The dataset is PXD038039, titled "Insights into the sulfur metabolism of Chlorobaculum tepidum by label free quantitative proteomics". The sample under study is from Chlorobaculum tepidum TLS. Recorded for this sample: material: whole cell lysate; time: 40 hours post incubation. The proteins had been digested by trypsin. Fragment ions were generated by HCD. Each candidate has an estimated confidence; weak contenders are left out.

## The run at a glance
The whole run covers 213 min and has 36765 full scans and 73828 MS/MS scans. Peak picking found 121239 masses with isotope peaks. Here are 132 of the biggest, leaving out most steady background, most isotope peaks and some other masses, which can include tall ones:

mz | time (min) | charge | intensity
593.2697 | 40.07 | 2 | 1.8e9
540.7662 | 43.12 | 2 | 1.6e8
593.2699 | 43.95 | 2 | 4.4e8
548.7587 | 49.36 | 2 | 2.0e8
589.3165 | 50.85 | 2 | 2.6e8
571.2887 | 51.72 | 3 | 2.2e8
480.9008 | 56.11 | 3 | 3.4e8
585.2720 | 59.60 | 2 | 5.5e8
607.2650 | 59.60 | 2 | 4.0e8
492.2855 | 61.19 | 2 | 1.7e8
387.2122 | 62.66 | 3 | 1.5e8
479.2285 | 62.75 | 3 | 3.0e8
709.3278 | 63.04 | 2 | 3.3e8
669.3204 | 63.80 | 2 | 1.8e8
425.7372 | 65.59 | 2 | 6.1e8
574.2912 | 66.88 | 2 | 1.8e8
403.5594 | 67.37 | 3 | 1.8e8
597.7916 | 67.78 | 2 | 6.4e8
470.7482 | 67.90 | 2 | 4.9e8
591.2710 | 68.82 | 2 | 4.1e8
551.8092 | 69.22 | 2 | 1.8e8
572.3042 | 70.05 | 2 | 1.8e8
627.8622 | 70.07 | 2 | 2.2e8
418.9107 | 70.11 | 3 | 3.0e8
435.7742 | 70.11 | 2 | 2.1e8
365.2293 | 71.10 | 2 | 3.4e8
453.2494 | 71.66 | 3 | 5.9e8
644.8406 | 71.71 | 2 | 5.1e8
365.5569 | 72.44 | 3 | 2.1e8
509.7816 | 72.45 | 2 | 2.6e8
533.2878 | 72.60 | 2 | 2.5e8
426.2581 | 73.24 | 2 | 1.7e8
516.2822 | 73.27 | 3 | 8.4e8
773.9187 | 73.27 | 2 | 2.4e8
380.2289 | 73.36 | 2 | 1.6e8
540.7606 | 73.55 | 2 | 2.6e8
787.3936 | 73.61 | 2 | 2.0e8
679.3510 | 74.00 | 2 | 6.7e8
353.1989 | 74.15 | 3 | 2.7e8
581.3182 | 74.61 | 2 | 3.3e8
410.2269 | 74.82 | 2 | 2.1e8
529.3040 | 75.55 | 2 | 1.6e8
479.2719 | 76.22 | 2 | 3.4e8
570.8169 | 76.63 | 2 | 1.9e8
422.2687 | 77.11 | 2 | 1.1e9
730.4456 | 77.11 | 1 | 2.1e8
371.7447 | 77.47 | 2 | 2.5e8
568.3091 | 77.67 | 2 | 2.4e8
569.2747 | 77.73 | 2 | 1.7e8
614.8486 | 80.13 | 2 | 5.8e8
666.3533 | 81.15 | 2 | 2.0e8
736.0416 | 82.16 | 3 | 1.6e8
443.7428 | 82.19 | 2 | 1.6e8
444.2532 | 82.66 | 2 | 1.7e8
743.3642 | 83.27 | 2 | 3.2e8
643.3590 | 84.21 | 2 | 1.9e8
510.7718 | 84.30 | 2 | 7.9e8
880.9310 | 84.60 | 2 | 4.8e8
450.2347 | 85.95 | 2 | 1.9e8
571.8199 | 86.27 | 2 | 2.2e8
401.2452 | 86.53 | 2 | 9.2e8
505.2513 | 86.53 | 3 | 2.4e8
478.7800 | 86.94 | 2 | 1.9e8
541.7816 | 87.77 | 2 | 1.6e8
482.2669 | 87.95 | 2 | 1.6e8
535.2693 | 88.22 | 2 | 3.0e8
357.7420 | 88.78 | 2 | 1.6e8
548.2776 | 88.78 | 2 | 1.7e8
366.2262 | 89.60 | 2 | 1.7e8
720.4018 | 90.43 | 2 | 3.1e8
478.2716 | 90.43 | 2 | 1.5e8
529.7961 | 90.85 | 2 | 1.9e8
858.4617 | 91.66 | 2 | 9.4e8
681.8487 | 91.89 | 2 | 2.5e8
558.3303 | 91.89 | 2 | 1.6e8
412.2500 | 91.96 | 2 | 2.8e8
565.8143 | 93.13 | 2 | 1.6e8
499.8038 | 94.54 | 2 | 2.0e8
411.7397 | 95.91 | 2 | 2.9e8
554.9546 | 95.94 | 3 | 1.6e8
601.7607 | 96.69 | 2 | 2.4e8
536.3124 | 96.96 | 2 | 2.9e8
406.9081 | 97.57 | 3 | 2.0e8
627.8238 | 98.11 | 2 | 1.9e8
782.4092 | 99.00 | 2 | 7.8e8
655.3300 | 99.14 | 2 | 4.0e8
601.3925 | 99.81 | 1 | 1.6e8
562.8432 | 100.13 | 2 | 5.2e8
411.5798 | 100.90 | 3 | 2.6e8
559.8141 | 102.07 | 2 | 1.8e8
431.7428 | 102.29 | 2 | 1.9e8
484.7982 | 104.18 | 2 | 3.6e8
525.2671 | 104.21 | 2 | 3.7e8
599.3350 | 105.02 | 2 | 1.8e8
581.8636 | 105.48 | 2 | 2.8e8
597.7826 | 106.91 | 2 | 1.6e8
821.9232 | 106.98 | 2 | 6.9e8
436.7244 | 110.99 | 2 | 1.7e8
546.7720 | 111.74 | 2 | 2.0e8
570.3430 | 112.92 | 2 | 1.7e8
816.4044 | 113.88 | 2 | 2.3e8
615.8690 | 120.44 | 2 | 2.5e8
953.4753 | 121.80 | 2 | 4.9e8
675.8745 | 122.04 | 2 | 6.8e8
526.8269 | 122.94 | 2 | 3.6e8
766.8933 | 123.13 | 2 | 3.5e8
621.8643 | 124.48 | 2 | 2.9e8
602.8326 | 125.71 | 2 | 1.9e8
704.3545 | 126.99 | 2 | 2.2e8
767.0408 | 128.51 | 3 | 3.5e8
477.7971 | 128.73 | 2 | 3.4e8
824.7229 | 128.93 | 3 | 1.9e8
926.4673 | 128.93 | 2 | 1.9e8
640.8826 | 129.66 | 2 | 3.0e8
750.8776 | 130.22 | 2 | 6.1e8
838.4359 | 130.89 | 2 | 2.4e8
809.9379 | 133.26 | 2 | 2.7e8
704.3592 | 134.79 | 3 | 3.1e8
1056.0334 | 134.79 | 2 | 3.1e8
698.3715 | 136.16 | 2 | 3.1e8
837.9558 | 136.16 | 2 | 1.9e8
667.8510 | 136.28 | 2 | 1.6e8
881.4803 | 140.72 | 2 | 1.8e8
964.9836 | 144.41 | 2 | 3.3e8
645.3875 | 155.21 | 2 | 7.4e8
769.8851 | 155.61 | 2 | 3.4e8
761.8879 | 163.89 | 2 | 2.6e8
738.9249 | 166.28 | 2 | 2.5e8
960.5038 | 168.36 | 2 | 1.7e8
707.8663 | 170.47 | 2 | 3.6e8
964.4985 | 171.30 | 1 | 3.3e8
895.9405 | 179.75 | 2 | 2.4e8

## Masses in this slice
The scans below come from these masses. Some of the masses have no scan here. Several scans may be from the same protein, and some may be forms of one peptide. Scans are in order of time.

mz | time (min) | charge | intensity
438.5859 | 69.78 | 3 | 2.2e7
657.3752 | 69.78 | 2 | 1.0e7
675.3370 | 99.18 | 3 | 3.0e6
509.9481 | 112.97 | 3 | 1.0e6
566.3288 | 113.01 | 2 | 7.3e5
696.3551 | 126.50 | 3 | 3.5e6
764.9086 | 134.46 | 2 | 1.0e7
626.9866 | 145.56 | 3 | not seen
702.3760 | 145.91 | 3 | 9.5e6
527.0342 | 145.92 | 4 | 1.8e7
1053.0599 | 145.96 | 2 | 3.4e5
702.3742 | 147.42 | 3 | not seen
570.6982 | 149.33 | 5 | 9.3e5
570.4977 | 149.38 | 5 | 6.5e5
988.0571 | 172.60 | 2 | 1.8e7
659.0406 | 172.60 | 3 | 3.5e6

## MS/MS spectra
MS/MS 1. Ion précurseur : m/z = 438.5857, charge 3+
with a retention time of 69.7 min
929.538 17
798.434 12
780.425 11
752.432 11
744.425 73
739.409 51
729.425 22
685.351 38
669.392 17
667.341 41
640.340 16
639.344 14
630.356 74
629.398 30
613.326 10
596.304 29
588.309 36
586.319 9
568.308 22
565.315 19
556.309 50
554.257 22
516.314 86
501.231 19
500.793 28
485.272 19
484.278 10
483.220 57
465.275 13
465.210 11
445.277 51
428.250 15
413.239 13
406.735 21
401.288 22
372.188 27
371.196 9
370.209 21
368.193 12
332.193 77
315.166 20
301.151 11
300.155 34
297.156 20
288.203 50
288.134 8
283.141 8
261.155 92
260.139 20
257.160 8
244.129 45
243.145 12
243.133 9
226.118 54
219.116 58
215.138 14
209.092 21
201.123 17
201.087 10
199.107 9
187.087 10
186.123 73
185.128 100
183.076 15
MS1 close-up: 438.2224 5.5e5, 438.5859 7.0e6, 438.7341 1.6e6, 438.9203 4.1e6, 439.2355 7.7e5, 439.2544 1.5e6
Shortlist: {"AIEAGKDIALANK": "99%"}
Protein: 1-deoxy-D-xylulose 5-phosphate reductoisomerase (dxr, Q8KG43)
Fragment assignments: int EA-18 = 183.076, b2 = 185.128, int GK = 186.123, int EA = 201.087, int IE-28 = 215.138, int IE = 243.133, y2-18 = 243.145, y2-17 = 244.129, int AGK = 257.160, y2 = 261.155, int DIA = 300.155, int GKD = 301.151, y3-17 = 315.166, y3 = 332.193, int ALAN = 370.209, int AGKD = 372.188, int DIAL = 413.239, y4-17 = 428.250, y4 = 445.277, y9^2+ = 465.275, y10^2+ = 500.793, y5 = 516.314, y11-18^2+ = 556.309, y11^2+ = 565.315, y6 = 629.398, b7-18 = 667.341, b7 = 685.351, y7 = 744.425, b8-18 = 780.425, b8 = 798.434, y9 = 929.538

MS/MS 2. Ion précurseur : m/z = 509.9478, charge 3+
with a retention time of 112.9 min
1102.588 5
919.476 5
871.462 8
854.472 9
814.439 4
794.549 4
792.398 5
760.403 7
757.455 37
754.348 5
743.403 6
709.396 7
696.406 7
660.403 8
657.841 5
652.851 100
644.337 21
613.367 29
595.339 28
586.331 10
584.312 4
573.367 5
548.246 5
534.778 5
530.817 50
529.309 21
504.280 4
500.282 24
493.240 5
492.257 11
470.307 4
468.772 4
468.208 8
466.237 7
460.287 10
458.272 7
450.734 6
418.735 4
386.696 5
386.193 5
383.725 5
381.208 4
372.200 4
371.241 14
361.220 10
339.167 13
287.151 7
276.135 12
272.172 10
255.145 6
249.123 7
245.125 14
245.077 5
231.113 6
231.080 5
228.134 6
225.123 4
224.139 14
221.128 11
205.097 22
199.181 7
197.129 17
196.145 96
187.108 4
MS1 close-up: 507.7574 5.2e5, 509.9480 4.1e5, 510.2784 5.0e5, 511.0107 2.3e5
Shortlist: none found

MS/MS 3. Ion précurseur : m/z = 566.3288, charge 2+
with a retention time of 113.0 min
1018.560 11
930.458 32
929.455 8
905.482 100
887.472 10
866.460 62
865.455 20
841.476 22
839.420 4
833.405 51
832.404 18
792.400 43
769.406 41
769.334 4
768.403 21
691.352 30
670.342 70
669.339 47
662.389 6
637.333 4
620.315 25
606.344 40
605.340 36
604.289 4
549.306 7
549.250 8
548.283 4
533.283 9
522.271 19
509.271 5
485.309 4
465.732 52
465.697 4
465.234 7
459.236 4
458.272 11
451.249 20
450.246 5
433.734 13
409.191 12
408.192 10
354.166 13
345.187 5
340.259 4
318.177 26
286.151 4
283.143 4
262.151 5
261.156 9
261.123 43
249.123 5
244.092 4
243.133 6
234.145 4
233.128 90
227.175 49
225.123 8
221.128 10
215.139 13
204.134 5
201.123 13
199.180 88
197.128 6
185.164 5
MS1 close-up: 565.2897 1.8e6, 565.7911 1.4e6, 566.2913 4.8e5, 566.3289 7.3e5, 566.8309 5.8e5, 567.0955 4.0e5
Shortlist: {"IILTASGGPFR": "99%"}
Protein: 1-deoxy-D-xylulose 5-phosphate reductoisomerase (dxr, Q8KG43)
Fragment assignments: a2 = 199.180, b2 = 227.175, b3 = 340.259, y4-17 = 459.236, y5 = 533.283, y6 = 620.315, y7 = 691.352, y8 = 792.400, y9-18 = 887.472, y9 = 905.482, y10 = 1018.560
Looks chimeric with: SLPYFIM[Oxidation]SR, 2+, precursor 565.29. Ions: b2 = 201.123, y2 = 262.151, y4 = 522.271, y5 = 669.339, y6 = 832.404, y7 = 929.455

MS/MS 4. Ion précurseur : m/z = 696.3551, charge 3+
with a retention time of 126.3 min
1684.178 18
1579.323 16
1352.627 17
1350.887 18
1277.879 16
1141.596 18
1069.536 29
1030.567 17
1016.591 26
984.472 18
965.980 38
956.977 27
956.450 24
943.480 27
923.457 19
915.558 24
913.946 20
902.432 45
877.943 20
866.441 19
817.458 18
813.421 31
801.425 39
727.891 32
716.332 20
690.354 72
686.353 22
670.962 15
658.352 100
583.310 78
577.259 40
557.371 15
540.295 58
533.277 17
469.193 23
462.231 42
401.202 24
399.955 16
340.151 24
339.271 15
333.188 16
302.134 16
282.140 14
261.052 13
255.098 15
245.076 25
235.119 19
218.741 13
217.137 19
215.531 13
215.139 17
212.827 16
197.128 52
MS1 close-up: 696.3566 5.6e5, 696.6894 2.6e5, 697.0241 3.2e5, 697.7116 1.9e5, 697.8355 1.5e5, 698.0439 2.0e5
Shortlist: {"[Gln->pyro-Glu]-QIDEFRPSLVSVRDEASR": "99%"}
Protein: 1-deoxy-D-xylulose 5-phosphate reductoisomerase (dxr, Q8KG43)
Fragment assignments: a2 = 197.128, int DE = 245.076, y3 = 333.188, b3 = 340.151, y4 = 462.231, b4 = 469.193, y5 = 577.259, y15^3+ = 583.310, y12^2+ = 658.352, prec-18^3+ = 690.354, y6-17 = 716.332, y13-17^2+ = 727.891, y14-17^2+ = 801.425, b14^2+ = 813.421, b15^2+ = 877.943, y8-17 = 902.432, y16-17^2+ = 923.457, b8 = 956.450, b17^2+ = 956.977, b9 = 1069.536

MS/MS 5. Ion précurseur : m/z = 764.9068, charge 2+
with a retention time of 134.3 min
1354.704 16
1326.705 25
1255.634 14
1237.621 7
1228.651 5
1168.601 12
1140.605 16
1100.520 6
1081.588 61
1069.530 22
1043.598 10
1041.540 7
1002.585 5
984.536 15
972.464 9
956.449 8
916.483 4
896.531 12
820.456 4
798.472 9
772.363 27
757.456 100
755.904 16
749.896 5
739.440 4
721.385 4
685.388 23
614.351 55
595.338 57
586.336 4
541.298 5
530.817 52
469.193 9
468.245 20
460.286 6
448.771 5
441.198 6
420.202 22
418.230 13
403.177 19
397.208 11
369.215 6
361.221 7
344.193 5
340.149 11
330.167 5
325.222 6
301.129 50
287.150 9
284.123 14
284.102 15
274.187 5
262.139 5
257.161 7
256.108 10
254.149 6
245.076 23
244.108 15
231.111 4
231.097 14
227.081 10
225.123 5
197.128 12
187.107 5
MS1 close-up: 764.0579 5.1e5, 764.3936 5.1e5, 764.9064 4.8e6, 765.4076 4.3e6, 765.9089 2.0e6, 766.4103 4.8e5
Relative to scan 4, this peptide measures about 558.24 Da lighter. The peaks in common include that scan's b3, b4, b8 and b9.
Shortlist: {"[Gln->pyro-Glu]-QIDEFRPSLVSVR": "99%"}
Protein: 1-deoxy-D-xylulose 5-phosphate reductoisomerase (dxr, Q8KG43)
Fragment assignments: int VS = 187.107, a2 = 197.128, b2 = 225.123, int DE = 245.076, y2-17 = 257.161, y2 = 274.187, b3 = 340.149, y3-17 = 344.193, y3 = 361.221, a4 = 441.198, y8-17^2+ = 448.771, y4 = 460.286, b4 = 469.193, y9^2+ = 530.817, y10-18^2+ = 586.336, y10^2+ = 595.338, y7-18 = 739.440, prec-18^2+ = 755.904, y7 = 757.456, b6 = 772.363, y8-17 = 896.531, b8 = 956.449, a9 = 1041.540, y9-17 = 1043.598, b9 = 1069.530, a10 = 1140.605, b10 = 1168.601, b11-18 = 1237.621, b11 = 1255.634, a12 = 1326.705, b12 = 1354.704
Looks chimeric with: WGGFPGEIAPVGVDK, 2+, precursor 764.89. Ions: b2 = 244.108, y2 = 262.139, b3 = 301.129, y4 = 418.230, y6 = 614.351, y7 = 685.388, y8 = 798.472, y10 = 984.536, y11 = 1081.588, y12 = 1228.651

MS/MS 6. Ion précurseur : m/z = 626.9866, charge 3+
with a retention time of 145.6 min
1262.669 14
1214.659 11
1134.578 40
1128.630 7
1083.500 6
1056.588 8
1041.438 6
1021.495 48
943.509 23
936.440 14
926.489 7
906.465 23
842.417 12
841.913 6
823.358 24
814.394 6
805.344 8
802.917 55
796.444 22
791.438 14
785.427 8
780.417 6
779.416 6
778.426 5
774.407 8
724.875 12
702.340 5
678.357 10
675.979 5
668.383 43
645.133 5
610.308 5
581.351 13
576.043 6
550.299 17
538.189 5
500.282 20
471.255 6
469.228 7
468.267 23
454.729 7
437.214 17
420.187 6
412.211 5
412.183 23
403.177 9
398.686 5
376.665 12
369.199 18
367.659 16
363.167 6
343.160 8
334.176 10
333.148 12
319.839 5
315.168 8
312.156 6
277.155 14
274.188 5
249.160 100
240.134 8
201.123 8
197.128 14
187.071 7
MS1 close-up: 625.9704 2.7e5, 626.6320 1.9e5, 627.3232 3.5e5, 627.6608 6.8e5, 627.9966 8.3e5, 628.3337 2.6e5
Shortlist: {"PVDSEHSAIFQSLVGHR": "99%"}
Protein: 1-deoxy-D-xylulose 5-phosphate reductoisomerase (dxr, Q8KG43)
Fragment assignments: b2 = 197.128, b3 = 312.156, b6^2+ = 333.148, int FQS = 363.167, b7-18^2+ = 367.659, y3 = 369.199, b7^2+ = 376.665, b8-18^2+ = 403.177, b8^2+ = 412.183, y4 = 468.267, y5 = 581.351, y6 = 668.383, y7-18 = 778.426, y7-17 = 779.416, y7 = 796.444, b8-18 = 805.344, b8 = 823.358, y15^2+ = 841.913, y8-17 = 926.489, b9 = 936.440, y8 = 943.509, y9 = 1056.588, b10 = 1083.500, y11 = 1214.659

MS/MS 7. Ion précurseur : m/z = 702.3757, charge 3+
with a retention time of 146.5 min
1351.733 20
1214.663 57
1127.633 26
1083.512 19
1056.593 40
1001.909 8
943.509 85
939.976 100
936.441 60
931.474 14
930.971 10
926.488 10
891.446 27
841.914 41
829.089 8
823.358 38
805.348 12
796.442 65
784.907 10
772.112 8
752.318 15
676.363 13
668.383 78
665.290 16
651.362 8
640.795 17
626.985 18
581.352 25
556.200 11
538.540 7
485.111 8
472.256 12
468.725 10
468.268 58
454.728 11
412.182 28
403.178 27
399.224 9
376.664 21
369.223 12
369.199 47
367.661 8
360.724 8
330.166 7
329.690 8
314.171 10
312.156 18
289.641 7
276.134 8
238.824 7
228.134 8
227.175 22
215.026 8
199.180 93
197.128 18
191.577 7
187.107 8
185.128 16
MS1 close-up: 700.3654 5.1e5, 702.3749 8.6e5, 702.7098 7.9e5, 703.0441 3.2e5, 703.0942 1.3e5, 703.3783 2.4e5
Relative to scan 6, this peptide measures about 226.17 Da heavier. Recurring here: scan 6's y4, y5, y6, y7, y8, y9, y11 and y15^2+.
Shortlist: {"LLPVDSEHSAIFQSLVGHR": "99%"}
Protein: 1-deoxy-D-xylulose 5-phosphate reductoisomerase (dxr, Q8KG43)
Fragment assignments: int AI = 185.128, int PV = 197.128, a2 = 199.180, b2 = 227.175, int FQ = 276.134, int PVD = 312.156, y3 = 369.199, y4 = 468.268, y8^2+ = 472.256, y5 = 581.352, y17^3+ = 626.985, y6-17 = 651.362, int PVDSEH = 665.290, y6 = 668.383, y12^2+ = 676.363, y7 = 796.442, y15^2+ = 841.914, y8-17 = 926.488, y17-18^2+ = 930.971, y17-18^2+ isotope = 931.474, y17^2+ = 939.976, y8 = 943.509, y9 = 1056.593, y10 = 1127.633, y11 = 1214.663, y12 = 1351.733

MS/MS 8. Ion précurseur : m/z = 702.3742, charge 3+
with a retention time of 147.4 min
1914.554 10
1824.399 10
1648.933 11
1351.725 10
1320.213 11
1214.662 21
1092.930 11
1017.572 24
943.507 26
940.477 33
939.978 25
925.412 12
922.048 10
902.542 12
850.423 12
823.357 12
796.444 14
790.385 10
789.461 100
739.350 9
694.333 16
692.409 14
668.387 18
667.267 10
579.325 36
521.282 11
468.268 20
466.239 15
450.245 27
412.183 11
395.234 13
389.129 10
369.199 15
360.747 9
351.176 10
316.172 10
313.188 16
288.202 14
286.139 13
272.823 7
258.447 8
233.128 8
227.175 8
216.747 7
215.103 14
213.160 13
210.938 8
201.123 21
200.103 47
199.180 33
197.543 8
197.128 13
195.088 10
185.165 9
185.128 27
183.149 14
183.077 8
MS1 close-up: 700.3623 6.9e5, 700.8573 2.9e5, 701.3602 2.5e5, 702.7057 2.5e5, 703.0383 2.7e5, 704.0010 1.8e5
The same precursor as scan 7. Shared peaks include scan 7's y3, y4, y6, y7, y8, y11, y12 and y17^2+.
Shortlist: {"LLPVDSEHSAIFQSLVGHR": "90%"}
Protein: 1-deoxy-D-xylulose 5-phosphate reductoisomerase (dxr, Q8KG43)
Fragment assignments: a2 = 199.180, b2 = 227.175, y3 = 369.199, y4 = 468.268, y6 = 668.387, y7 = 796.444, y17^2+ = 939.978, y17^2+ isotope = 940.477, y8 = 943.507, y11 = 1214.662, y12 = 1351.725
Looks chimeric with: AQIVGFNSSNADLPILYQR, 3+, precursor 702.71. Ions: b2 = 200.103, b3 = 313.188, y3 = 466.239, y4 = 579.325, y5 = 692.409, y6 = 789.461, y7 = 902.542, y8 = 1017.572

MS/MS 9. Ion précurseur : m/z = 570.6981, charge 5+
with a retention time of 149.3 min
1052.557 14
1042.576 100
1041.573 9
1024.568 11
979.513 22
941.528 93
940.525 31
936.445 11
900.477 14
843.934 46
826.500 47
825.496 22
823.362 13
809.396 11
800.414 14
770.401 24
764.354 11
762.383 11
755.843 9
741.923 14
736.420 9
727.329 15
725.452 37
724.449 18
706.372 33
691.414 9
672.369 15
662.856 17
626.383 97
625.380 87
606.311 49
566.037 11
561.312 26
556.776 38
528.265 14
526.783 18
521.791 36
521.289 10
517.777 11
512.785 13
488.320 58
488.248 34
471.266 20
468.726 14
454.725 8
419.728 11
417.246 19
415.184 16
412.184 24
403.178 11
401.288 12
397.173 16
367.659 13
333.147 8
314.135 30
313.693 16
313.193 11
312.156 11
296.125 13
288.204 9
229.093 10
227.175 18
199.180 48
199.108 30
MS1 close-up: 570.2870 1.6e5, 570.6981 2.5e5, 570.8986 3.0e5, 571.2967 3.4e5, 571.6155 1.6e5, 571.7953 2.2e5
Shortlist: {"LLPVDSEHSAIFQSLVGHRTEDIER at M+1": "99%"}
Protein: 1-deoxy-D-xylulose 5-phosphate reductoisomerase (dxr, Q8KG43)
Fragment assignments: a2 = 199.180, b2 = 227.175, int PVD = 312.156, y3 = 417.246, y8^2+ = 528.265, y9^2+ = 556.776, y10^2+ = 606.311, y11^2+ = 662.856, y12^2+ = 706.372, y13^2+ = 770.401, y21^3+ = 809.396, y14^2+ = 843.934, y15^2+ = 900.477, y17^2+ = 979.513

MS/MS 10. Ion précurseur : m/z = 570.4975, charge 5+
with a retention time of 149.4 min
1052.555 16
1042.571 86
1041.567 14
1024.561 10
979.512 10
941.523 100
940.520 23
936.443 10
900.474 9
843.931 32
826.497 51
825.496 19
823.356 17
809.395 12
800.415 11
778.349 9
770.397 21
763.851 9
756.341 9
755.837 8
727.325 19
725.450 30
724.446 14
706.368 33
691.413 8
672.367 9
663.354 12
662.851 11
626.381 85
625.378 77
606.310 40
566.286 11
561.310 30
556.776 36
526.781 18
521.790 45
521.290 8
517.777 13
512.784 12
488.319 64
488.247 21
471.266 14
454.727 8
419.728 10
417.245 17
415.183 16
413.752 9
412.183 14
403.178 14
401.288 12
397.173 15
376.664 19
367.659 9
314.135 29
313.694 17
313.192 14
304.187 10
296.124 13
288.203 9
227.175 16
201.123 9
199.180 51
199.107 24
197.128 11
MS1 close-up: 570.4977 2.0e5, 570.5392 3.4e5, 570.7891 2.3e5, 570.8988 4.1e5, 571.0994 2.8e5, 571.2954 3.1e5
Shortlist: {"LLPVDSEHSAIFQSLVGHRTEDIER": "90%"}
Protein: 1-deoxy-D-xylulose 5-phosphate reductoisomerase (dxr, Q8KG43)
Fragment assignments: a2 = 199.180, b2 = 227.175, y3 = 417.245, y9^2+ = 556.776, y10^2+ = 606.310, y11^2+ = 662.851, y11^2+ isotope = 663.354, y12^2+ = 706.368, y13^2+ = 770.397, y21^3+ = 809.395, y14^2+ = 843.931, y15^2+ = 900.474, y17^2+ = 979.512

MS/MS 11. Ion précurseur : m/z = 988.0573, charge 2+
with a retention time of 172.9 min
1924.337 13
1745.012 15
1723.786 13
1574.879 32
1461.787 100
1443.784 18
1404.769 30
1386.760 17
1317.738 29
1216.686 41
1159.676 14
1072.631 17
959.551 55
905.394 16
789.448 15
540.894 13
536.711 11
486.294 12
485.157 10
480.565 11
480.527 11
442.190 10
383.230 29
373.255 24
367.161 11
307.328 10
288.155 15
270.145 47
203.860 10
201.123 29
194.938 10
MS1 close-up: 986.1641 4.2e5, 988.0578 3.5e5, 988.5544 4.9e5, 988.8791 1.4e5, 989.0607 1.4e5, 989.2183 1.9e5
Shortlist: {"SLSILGSTGSIGLSTLDVVR": "99%"}
Protein: 1-deoxy-D-xylulose 5-phosphate reductoisomerase (dxr, Q8KG43)
Fragment assignments: b2 = 201.123, b3-18 = 270.145, b3 = 288.155, y3 = 373.255, b4-18 = 383.230, y7 = 789.448, y9 = 959.551, y10 = 1072.631, y11 = 1159.676, y12 = 1216.686, y13 = 1317.738, y14-18 = 1386.760, y14 = 1404.769, y15-18 = 1443.784, y15 = 1461.787, y16 = 1574.879

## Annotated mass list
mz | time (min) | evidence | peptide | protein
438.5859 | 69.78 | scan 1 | AIEAGKDIALANK | dxr
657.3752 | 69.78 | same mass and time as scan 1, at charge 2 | AIEAGKDIALANK | dxr
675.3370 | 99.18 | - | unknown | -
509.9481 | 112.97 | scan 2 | unknown | -
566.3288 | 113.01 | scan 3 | IILTASGGPFR | dxr
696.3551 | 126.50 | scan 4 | [Gln->pyro-Glu]-QIDEFRPSLVSVRDEASR | dxr
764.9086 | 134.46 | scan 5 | [Gln->pyro-Glu]-QIDEFRPSLVSVR | dxr
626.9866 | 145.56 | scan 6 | PVDSEHSAIFQSLVGHR | dxr
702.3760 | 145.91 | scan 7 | LLPVDSEHSAIFQSLVGHR | dxr
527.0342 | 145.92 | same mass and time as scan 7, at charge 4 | LLPVDSEHSAIFQSLVGHR | dxr
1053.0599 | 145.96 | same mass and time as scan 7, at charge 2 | LLPVDSEHSAIFQSLVGHR | dxr
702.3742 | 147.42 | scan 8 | LLPVDSEHSAIFQSLVGHR | dxr
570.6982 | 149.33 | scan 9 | LLPVDSEHSAIFQSLVGHRTEDIER at M+1 | dxr
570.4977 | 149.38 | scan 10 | LLPVDSEHSAIFQSLVGHRTEDIER | dxr
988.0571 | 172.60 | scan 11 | SLSILGSTGSIGLSTLDVVR | dxr
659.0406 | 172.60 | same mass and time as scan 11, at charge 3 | SLSILGSTGSIGLSTLDVVR | dxr

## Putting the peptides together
- Scans 1, 3, 4, 5, 6, 7, 8, 9, 10 and 11: 8 peptides of 1-deoxy-D-xylulose 5-phosphate reductoisomerase (dxr, Q8KG43). These scans cover residues 3-22, 45-62, 111-123 and 144-179 of its 382 residues.